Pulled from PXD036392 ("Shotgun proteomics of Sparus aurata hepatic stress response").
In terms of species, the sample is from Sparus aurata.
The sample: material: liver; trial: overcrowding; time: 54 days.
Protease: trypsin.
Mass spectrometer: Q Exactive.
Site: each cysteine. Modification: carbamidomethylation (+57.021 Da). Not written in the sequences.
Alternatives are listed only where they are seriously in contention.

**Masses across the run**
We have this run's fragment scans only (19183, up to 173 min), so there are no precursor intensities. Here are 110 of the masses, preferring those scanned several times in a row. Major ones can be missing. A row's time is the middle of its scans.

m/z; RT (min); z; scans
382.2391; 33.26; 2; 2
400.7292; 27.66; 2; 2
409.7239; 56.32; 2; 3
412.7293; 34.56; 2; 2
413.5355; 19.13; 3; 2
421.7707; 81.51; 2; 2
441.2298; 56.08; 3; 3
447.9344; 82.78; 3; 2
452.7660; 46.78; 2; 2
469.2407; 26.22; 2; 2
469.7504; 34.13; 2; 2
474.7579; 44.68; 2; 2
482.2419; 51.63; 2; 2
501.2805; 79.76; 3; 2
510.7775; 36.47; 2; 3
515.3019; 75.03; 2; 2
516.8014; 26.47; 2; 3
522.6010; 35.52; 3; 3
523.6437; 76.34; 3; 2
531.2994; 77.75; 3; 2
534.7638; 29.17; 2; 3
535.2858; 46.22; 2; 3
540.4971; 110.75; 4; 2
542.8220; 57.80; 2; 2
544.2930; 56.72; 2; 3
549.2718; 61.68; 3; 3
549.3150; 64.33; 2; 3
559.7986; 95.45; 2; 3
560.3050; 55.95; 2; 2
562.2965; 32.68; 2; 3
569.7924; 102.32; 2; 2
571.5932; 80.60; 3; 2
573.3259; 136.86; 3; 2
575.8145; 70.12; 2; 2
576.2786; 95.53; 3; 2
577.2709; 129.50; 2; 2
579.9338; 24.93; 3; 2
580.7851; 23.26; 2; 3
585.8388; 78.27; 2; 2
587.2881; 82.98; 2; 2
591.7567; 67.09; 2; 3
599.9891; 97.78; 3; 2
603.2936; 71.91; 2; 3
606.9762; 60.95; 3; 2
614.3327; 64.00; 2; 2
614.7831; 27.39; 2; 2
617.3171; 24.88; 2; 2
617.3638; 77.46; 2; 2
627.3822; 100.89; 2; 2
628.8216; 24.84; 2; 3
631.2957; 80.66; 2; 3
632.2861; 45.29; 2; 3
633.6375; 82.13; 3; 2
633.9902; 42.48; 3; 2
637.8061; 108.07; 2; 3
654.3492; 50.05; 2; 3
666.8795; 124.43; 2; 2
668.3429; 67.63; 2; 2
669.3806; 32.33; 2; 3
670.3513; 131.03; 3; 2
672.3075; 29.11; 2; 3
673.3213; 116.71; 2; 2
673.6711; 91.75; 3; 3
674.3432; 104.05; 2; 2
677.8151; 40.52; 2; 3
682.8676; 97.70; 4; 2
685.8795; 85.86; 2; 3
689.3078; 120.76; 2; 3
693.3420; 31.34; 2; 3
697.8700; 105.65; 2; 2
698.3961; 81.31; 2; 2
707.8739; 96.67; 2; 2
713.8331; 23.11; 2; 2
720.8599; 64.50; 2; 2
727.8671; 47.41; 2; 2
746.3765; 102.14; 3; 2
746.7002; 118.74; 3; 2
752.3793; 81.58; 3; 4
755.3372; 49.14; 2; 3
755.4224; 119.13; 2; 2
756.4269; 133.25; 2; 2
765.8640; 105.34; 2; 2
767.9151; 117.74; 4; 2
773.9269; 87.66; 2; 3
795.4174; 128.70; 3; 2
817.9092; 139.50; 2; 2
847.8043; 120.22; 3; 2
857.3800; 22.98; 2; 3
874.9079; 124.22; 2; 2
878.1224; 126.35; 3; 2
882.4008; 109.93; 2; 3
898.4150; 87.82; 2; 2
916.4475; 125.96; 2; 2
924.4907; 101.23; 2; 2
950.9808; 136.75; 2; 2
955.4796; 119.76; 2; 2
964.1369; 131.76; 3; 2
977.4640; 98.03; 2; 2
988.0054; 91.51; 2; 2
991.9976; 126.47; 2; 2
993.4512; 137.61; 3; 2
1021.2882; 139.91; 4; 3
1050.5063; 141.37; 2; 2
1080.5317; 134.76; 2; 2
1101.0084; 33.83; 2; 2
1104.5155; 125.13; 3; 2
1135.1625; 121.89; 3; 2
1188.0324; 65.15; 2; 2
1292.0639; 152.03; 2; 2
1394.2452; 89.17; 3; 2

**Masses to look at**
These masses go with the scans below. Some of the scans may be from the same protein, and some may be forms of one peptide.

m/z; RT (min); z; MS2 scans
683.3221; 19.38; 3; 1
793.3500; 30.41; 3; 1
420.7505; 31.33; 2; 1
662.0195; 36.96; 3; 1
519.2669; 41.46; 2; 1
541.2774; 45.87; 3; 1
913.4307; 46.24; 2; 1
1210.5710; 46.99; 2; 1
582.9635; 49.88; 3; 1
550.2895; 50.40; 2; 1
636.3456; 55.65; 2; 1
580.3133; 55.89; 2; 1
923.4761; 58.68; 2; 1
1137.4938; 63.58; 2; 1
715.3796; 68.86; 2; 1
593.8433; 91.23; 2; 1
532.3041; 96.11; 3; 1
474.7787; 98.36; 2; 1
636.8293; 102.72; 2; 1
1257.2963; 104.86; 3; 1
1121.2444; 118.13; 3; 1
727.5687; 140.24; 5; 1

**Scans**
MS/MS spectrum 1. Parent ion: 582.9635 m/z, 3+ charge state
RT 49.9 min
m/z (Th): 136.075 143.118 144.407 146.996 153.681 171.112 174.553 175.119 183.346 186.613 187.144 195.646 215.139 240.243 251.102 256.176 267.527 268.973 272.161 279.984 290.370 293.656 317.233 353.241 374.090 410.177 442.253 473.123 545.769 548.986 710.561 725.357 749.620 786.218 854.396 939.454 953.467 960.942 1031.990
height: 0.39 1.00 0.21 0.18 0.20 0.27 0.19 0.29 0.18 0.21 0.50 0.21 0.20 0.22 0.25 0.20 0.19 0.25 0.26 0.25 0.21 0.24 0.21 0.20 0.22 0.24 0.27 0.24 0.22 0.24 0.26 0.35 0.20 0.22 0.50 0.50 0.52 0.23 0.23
Rank 1: GITINASHVEYTTANR
Certainty: 90%
Protein: Elongation factor Tu (TUFM, A0A671VS84)
Ions assigned: 175.119 (y1), 725.357 (y6), 854.396 (y7), 953.467 (y8), 545.769 (y9^2+), 171.112 (b2), 272.161 (b3), 143.118 (a2), 410.177 (int. NASH), 136.075 (immonium Y)

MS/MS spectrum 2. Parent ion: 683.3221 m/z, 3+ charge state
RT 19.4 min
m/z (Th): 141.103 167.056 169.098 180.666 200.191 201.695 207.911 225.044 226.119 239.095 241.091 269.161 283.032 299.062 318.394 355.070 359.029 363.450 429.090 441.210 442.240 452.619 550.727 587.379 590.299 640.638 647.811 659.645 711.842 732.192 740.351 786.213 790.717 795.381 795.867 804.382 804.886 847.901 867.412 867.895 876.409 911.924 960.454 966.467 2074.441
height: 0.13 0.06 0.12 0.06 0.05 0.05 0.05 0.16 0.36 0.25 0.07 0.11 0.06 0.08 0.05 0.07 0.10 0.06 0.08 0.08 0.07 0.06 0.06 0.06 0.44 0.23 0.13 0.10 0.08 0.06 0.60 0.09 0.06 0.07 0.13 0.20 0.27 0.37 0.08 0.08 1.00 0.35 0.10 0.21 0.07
Rank 1: AGPAGSQGQDGRP[Oxidation]GPP[Oxidation]GP[Oxidation]SGPR
Certainty: 10%
Other candidates: AGPAGSQGQDGRP[Oxidation]GPP[Oxidation]GPSGP[Oxidation]R - 10%; AGPAGSQGQDGRP[Oxidation]GP[Oxidation]P[Oxidation]GPSGPR - 10%
Too few site-determining ions to place the modification firmly.
Protein: Collagen, type I, alpha 1b (COL1A1, A0A671YFV1), if the peptide is right
Ions assigned (first sequence): 966.467 (y10), 590.299 (y12^2+), 647.811 (y13^2+), 711.842 (y14^2+), 740.351 (y15^2+), 804.382 (y16^2+), 847.901 (y17^2+), 876.409 (y18^2+), 911.924 (y19^2+), 960.454 (y20^2+), 640.638 (y20^3+), 659.645 (y21^3+), 226.119 (b3), 441.210 (b6), 795.381 (y16-H2O^2+), 795.867 (y16-NH3^2+), 867.412 (y18-H2O^2+), 867.895 (y18-NH3^2+), 141.103 (int. PA-CO), 169.098 (int. PA), 804.886 (y16^2+ isotope)

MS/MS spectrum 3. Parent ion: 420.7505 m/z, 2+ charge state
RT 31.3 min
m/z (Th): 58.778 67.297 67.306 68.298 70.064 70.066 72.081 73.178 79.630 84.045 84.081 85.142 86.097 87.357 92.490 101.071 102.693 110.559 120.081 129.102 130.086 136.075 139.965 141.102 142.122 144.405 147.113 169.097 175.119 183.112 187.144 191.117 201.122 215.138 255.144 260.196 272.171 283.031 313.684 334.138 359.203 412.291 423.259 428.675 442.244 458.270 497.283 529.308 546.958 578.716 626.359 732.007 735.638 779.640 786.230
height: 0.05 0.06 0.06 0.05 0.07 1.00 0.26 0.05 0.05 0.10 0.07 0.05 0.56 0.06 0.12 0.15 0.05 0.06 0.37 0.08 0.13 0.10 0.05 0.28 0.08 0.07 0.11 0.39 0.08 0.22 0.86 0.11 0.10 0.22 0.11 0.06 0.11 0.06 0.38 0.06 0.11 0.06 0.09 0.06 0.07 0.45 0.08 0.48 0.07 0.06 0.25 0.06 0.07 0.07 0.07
Rank 1: TLPAVSPR
Certainty: 99%
Protein: Pyridoxal phosphate homeostasis protein (PLPBP, A0A671TTM1)
Ions assigned: 175.119 (y1), 272.171 (y2), 359.203 (y3), 458.270 (y4), 529.308 (y5), 626.359 (y6), 313.684 (y6^2+), 215.138 (b2), 255.144 (y2-NH3), 187.144 (a2), 141.102 (int. PA-CO), 169.097 (int. PA), 70.066 (immonium P), 72.081 (immonium V), 86.097 (immonium L/I)

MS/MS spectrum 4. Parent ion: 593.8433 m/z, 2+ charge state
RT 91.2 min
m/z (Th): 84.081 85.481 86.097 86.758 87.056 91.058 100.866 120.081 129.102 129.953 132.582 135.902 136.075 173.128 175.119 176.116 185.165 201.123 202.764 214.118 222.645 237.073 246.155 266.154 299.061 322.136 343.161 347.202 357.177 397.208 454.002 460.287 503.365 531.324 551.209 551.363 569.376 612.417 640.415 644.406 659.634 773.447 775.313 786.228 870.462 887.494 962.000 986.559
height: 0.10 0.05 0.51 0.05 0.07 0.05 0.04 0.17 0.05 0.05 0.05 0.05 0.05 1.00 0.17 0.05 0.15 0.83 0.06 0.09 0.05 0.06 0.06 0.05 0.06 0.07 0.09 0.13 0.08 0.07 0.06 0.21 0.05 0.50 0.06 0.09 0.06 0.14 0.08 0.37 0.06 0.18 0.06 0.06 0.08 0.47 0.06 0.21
Rank 1: SLVNELALTAR
Certainty: 99%
Protein: Delta(3,5)-Delta(2,4)-dienoyl-CoA isomerase, mitochondrial (ECH1, A0A671US24)
Ions assigned: 175.119 (y1), 246.155 (y2), 347.202 (y3), 460.287 (y4), 531.324 (y5), 644.406 (y6), 773.447 (y7), 887.494 (y8), 986.559 (y9), 201.123 (b2), 870.462 (y8-NH3), 397.208 (b4-NH3), 173.128 (a2), 214.118 (int. VN), 343.161 (int. VNE), 357.177 (int. NEL), 86.097 (immonium L/I), 87.056 (immonium N)

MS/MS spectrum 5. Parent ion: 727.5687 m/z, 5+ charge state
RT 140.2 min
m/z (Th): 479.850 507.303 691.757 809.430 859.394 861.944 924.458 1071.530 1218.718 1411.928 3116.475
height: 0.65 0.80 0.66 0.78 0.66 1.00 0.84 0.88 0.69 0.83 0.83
Rank 1: LGQHVPTLHPTSEELTIAGMTFTTFDLGGHAQAR
Certainty: 60%
Protein: small monomeric GTPase (sar1b, A0A671XXS5), if the peptide is right
Ions assigned: 809.430 (y8), 924.458 (y9), 1071.530 (y10), 861.944 (b16-H2O^2+)

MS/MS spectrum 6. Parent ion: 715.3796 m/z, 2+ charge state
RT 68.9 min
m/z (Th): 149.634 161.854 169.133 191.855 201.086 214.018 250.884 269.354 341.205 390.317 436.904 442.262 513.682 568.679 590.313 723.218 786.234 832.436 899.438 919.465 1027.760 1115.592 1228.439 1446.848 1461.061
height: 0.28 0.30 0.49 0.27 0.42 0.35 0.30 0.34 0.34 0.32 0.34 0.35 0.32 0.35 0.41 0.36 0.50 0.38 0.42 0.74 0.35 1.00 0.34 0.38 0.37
Rank 1: ISNPVSLEDSQLK
Certainty: 90%
Protein: Ig-like domain-containing protein (A0A671W098)
Ions assigned: 590.313 (y5), 832.436 (y7), 919.465 (y8), 1115.592 (y10)

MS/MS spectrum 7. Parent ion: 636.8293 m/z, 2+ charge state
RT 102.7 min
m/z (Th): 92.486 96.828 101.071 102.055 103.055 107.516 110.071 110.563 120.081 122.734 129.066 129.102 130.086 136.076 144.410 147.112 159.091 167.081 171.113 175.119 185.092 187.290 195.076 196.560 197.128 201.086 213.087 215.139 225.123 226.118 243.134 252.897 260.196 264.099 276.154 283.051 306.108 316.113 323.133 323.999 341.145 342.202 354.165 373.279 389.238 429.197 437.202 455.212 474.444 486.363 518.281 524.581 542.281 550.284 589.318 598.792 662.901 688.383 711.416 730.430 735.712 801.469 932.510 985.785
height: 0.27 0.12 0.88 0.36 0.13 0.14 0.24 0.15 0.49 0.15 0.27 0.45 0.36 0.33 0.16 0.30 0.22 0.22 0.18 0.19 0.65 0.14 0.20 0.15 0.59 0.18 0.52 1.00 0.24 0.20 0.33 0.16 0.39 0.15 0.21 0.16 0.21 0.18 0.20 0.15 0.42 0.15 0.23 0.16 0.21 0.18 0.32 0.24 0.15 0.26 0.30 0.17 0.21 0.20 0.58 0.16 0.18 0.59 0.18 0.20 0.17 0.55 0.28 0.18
Rank 1: DPQMAEDLLLK
Certainty: 99%
Protein: Zgc:162396 (zgc:162396, A0A671VYS5)
Ions assigned: 147.112 (y1), 260.196 (y2), 373.279 (y3), 486.363 (y4), 730.430 (y6), 801.469 (y7), 932.510 (y8), 213.087 (b2), 341.145 (b3), 129.102 (y1-H2O), 130.086 (y1-NH3), 195.076 (b2-H2O), 323.133 (b3-H2O), 185.092 (a2), 316.113 (int. AED), 342.202 (int. DLL), 429.197 (int. AEDL), 101.071 (immonium Q), 102.055 (immonium E)

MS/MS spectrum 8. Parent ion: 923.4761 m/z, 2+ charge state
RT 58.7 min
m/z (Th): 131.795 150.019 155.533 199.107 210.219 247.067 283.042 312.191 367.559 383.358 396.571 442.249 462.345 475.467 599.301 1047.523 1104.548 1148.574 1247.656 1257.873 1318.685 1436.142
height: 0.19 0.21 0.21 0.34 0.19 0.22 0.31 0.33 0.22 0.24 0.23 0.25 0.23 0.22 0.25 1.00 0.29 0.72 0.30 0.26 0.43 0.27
Rank 1: TPISEAVTPTQDVASTTK
Certainty: 90%
Protein: Vitronectin a (VTN, A0A671XL13)
Ions assigned: 1047.523 (y10), 1148.574 (y11), 1247.656 (y12), 1318.685 (y13), 199.107 (b2), 312.191 (b3), 599.301 (b6)

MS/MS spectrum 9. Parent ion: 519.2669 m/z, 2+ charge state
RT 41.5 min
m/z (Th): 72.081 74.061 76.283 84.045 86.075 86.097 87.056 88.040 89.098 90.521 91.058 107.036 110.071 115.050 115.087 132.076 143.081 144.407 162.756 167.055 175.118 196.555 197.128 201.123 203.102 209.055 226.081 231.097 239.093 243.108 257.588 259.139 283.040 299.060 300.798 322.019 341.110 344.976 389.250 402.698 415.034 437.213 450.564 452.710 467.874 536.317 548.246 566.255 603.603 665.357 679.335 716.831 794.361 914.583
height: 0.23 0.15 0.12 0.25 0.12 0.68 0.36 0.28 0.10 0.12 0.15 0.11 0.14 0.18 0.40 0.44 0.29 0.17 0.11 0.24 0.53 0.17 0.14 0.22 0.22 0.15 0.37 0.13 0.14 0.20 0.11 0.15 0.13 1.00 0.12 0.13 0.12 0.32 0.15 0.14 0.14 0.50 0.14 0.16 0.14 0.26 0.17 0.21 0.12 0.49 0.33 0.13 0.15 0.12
Rank 1: AATEEFITR
Certainty: 99%
Protein: Fructose-bisphosphate aldolase (ALDOC, A0A671WRF5)
Ions assigned: 175.118 (y1), 389.250 (y3), 536.317 (y4), 665.357 (y5), 143.081 (b2), 259.139 (y2-NH3), 115.087 (a2), 74.061 (immonium T), 84.045 (immonium E-H2O), 86.097 (immonium L/I)

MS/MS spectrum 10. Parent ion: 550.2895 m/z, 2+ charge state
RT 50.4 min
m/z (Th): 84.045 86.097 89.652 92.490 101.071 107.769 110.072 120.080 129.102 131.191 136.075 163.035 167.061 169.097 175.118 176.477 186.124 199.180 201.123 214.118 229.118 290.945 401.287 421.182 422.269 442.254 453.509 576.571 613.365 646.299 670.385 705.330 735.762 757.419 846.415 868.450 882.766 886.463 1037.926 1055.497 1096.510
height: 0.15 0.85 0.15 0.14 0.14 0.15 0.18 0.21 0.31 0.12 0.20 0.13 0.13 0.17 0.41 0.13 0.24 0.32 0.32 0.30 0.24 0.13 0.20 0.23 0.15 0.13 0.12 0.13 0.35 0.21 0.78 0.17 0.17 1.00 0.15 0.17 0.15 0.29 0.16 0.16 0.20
Rank 1: GGVESGPDLIR
Certainty: 99%
Protein: Arginase (ARG1, A0A671WQ21)
Ions assigned: 175.118 (y1), 401.287 (y3), 613.365 (y5), 670.385 (y6), 757.419 (y7), 886.463 (y8), 214.118 (b3), 868.450 (y8-H2O), 186.124 (a3), 201.123 (int. VE-CO), 229.118 (int. VE), 84.045 (immonium E-H2O), 86.097 (immonium L/I)

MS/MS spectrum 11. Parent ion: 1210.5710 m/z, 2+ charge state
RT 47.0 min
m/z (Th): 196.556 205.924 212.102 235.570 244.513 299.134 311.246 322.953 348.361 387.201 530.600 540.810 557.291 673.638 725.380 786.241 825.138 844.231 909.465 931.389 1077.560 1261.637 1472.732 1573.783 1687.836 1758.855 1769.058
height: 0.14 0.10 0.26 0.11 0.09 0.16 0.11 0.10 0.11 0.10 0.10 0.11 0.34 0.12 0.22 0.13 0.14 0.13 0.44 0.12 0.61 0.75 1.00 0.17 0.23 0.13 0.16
Rank 1: EYPNSAANTPNPSPAPSPAPSPEK
Certainty: 90%
Protein: Pyridoxal phosphate homeostasis protein (PLPBP, A0A671TTM1)
Ions assigned: 557.291 (y5), 725.380 (y7), 909.465 (y9), 1077.560 (y11), 1261.637 (y13), 1472.732 (y15), 1573.783 (y16), 1687.836 (y17), 1758.855 (y18), 212.102 (int. PN), 299.134 (int. PNS)

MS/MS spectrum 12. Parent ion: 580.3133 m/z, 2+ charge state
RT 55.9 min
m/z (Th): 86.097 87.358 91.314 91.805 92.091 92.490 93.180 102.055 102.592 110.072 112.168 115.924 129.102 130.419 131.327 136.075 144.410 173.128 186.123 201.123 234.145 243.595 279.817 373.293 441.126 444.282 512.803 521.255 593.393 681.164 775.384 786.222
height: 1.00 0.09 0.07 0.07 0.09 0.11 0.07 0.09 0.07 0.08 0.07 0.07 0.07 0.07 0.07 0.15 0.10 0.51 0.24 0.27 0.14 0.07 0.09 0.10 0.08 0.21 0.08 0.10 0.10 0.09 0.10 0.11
Rank 1: ISLASDEPLSK
Certainty: 90%
Protein: long-chain-fatty-acid--CoA ligase (zgc:101540, A0A671VW23)
Ions assigned: 234.145 (y2), 444.282 (y4), 775.384 (y7), 201.123 (b2), 129.102 (y1-H2O), 173.128 (a2), 86.097 (immonium L/I), 102.055 (immonium E)

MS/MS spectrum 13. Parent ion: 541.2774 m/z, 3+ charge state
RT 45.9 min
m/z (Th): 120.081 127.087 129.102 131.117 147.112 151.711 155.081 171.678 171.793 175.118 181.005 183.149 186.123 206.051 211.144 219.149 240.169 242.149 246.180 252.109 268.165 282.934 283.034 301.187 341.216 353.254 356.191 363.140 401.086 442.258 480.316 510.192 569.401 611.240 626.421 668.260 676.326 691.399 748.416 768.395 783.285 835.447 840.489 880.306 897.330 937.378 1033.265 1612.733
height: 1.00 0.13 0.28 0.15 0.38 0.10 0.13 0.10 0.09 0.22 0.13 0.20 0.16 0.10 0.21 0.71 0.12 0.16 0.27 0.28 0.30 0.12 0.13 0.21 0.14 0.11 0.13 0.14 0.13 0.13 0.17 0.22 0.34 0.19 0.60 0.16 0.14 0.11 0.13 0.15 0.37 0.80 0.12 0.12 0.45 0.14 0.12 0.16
Rank 1: HNEETGDNVGPLIVK
Certainty: 99%
Protein: Zgc:110843 (CISD1, A0A671YGE4)
Ions assigned: 147.112 (y1), 246.180 (y2), 569.401 (y5), 626.421 (y6), 252.109 (b2), 510.192 (b4), 611.240 (b5), 668.260 (b6), 783.285 (b7), 897.330 (b8), 129.102 (y1-H2O), 363.140 (b3-H2O), 880.306 (b8-NH3), 268.165 (int. GPL)

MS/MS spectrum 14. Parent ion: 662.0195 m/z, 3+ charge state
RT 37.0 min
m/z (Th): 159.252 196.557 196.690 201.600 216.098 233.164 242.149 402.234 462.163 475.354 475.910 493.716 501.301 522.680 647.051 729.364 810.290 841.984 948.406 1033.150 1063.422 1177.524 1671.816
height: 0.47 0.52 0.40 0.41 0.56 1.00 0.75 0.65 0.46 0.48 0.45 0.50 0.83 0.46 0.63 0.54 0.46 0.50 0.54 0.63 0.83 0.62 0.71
Rank 1: IQQLQQSQQSSQVVGPTK
Certainty: 60%
Protein: Prefoldin subunit 5 (PFDN5, A0A671W2N2), if the peptide is right
Ions assigned: 402.234 (y4), 501.301 (y5), 242.149 (b2)

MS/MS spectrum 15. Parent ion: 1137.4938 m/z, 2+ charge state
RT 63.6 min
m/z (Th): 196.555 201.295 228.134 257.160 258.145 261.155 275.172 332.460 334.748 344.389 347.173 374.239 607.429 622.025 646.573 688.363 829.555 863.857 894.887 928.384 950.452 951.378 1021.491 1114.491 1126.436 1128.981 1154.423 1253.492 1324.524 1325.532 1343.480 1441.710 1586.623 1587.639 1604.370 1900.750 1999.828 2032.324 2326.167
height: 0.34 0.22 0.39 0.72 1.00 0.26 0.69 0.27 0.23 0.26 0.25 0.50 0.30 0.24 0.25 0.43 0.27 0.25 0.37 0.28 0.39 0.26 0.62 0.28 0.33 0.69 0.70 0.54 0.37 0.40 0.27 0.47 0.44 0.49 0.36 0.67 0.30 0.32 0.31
Rank 1: no confident match

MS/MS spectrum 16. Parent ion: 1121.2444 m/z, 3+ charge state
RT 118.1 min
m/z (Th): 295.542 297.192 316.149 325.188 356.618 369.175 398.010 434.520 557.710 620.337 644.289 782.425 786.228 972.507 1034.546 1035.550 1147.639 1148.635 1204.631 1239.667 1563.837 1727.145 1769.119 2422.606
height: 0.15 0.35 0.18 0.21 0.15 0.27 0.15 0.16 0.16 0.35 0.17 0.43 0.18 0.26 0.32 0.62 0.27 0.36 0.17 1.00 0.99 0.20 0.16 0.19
Rank 1: DLSAPGSAAGPAGTVTSTASVPGGLPGLGPTSAGNIQK
Certainty: 60%
Protein: Probable ATP-dependent RNA helicase DDX46 (DDX46, A0A671Y5G7), if the peptide is right
Ions assigned: 972.507 (y10), 1239.667 (y13), 620.337 (y13^2+), 1563.837 (y17), 782.425 (y17^2+), 316.149 (b3), 369.175 (b4-H2O), 325.188 (int. PGGL)

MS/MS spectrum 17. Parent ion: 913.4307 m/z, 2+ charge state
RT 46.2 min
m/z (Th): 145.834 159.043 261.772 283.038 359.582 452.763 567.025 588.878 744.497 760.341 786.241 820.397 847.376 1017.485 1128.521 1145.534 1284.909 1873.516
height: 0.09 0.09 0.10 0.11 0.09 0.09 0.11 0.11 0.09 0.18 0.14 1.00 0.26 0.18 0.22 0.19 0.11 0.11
Rank 1: GEPGPSGVQGLSGPSGEEGK
Certainty: 90%
Protein: Collagen, type I, alpha 1b (COL1A1, A0A671YFV1)
Ions assigned: 760.341 (y8), 847.376 (y9), 1017.485 (y11), 1145.534 (y12), 820.397 (y18^2+), 1128.521 (y12-NH3)

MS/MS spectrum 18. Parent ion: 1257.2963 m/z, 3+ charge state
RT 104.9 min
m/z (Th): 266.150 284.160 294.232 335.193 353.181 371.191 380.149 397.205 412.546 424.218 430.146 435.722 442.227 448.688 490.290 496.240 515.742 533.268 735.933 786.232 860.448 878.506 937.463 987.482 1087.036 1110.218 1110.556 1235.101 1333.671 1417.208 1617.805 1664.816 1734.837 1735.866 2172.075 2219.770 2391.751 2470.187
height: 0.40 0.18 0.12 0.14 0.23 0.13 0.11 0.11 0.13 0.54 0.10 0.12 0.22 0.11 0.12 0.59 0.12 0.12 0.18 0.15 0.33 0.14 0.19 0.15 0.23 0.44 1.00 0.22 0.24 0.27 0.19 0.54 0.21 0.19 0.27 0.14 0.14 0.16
Rank 1: SPVSAPPTAEPAPVPAEPTPAAPEENRPFSWASVTSK
Certainty: 90%
Protein: GTPase activating protein (SH3 domain) binding protein 1 (G3BP1, A0A671US19)
Ions assigned: 335.193 (y3), 1734.837 (y15), 987.482 (y18^2+), 2172.075 (y20), 1235.101 (y23^2+), 1417.208 (y27^2+), 1664.816 (y32^2+), 284.160 (b3), 371.191 (b4), 442.227 (b5), 937.463 (b10), 266.150 (b3-H2O), 353.181 (b4-H2O), 424.218 (b5-H2O), 397.205 (int. VPAE), 496.240 (int. PPTAE)

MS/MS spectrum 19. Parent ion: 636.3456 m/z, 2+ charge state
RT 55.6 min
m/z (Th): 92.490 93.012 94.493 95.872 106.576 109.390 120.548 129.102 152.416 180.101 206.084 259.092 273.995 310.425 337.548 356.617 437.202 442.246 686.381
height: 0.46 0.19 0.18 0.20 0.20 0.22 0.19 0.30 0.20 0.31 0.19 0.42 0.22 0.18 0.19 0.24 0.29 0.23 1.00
Rank 1: EEITLGGPVTQK
Certainty: 60%
Protein: Lissencephaly-1 homolog (pafah1b1, A0A671X6F5), if the peptide is right
Ions assigned: 686.381 (y7), 259.092 (b2), 129.102 (y1-H2O), 442.246 (y9-NH3^2+)

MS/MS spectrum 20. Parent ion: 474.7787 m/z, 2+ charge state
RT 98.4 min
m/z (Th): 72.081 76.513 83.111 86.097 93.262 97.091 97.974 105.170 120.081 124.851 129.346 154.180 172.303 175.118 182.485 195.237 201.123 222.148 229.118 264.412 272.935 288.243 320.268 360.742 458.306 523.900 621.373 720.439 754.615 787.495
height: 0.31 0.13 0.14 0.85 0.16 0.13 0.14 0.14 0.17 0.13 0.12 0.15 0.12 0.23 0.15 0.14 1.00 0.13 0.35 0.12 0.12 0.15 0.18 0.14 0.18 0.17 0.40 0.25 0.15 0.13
Rank 1: DLVYIGLR
Certainty: 98%
Protein: Arginase (ARG1, A0A671WQ21)
Ions assigned: 175.118 (y1), 458.306 (y4), 621.373 (y5), 720.439 (y6), 229.118 (b2), 201.123 (a2), 72.081 (immonium V), 86.097 (immonium L/I)

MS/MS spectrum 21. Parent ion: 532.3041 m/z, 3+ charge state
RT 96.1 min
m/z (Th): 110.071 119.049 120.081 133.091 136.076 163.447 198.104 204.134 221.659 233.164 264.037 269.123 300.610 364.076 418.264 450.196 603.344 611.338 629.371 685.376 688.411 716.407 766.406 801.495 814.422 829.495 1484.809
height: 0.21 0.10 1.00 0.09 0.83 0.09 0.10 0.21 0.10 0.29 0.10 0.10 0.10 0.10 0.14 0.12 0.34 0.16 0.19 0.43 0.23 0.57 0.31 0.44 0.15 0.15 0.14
Rank 1: LRELFGLYGQTIGK
Certainty: 90%
Protein: small monomeric GTPase (sar1b, A0A671XXS5)
Ions assigned: 204.134 (y2), 418.264 (y4), 603.344 (y6), 766.406 (y7), 716.407 (b6), 829.495 (b7), 688.411 (a6), 801.495 (a7), 450.196 (int. YGQT), 120.081 (immonium F), 136.076 (immonium Y)

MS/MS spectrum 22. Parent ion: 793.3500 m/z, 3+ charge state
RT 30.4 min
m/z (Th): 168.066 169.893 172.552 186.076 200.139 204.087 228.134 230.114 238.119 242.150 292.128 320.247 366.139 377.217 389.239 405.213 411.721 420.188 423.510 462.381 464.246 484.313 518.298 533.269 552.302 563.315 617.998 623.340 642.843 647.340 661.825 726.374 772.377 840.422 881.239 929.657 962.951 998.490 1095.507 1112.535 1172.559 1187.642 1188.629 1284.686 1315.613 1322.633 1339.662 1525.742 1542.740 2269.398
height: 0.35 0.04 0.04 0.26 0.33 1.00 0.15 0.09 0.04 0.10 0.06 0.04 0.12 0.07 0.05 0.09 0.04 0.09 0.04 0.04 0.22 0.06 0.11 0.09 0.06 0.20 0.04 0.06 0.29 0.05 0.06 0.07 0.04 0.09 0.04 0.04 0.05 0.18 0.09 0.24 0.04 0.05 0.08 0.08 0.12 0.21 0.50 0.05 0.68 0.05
Rank 1: NINGTNYVSTTR carrying about 1038 Da of N-glycan of unsettled composition
Certainty: 90%
Protein: Cathepsin Z (CTSZ, A0A671YI65)
Ions assigned: 377.217 (y3), 464.246 (y4), 563.315 (y5), 726.374 (y6), 840.422 (y7), 998.490 (y9), 1112.535 (y10), 228.134 (b2), 1095.507 (y10-NH3), 200.139 (a2), 168.066 (ox HexNAc-2H2O), 186.076 (ox HexNAc-H2O), 204.087 (ox HexNAc), 366.139 (ox HexHexNAc), 1339.662 (Y0), 1542.740 (Y1)

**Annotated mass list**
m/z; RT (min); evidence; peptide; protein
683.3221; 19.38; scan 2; AGPAGSQGQDGRP[Oxidation]GPP[Oxidation]GP[Oxidation]SGPR (only a guess); COL1A1, if the peptide is right
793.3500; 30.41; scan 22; NINGTNYVSTTR plus an N-glycan near 1038 Da; its composition is open; CTSZ
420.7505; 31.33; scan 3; TLPAVSPR; PLPBP
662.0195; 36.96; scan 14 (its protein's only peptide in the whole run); IQQLQQSQQSSQVVGPTK (uncertain); PFDN5, if the peptide is right (rests on one peptide)
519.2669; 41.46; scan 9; AATEEFITR; ALDOC
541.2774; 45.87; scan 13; HNEETGDNVGPLIVK; CISD1
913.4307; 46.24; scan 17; GEPGPSGVQGLSGPSGEEGK; COL1A1
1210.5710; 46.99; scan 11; EYPNSAANTPNPSPAPSPAPSPEK; PLPBP
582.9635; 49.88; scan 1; GITINASHVEYTTANR; TUFM
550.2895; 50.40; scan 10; GGVESGPDLIR; ARG1
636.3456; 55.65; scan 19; EEITLGGPVTQK (uncertain); pafah1b1, if the peptide is right
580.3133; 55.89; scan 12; ISLASDEPLSK; long-chain-fatty-acid--CoA ligase (A0A671VW23)
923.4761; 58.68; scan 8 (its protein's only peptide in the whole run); TPISEAVTPTQDVASTTK; VTN (rests on one peptide)
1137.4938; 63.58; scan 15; not assigned; -
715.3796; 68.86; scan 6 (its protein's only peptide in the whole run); ISNPVSLEDSQLK; Ig-like domain-containing protein (A0A671W098) (rests on one peptide)
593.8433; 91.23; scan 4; SLVNELALTAR; ECH1
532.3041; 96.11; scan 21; LRELFGLYGQTIGK; sar1b
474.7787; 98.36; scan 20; DLVYIGLR; ARG1
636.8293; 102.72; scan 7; DPQMAEDLLLK; Zgc:162396 (A0A671VYS5)
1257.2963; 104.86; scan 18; SPVSAPPTAEPAPVPAEPTPAAPEENRPFSWASVTSK; G3BP1
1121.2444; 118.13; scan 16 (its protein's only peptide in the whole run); DLSAPGSAAGPAGTVTSTASVPGGLPGLGPTSAGNIQK (uncertain); DDX46, if the peptide is right (rests on one peptide)
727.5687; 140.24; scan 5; LGQHVPTLHPTSEELTIAGMTFTTFDLGGHAQAR (uncertain); sar1b, if the peptide is right

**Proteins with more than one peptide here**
- Scans 3 and 11: 2 peptides of Pyridoxal phosphate homeostasis protein (PLPBP, A0A671TTM1). These scans cover residues 31-38 and 250-273 of its 294 residues.
- Scans 10 and 20: 2 peptides of Arginase (ARG1, A0A671WQ21). These scans cover residues 43-53 and 194-201 of its 348 residues.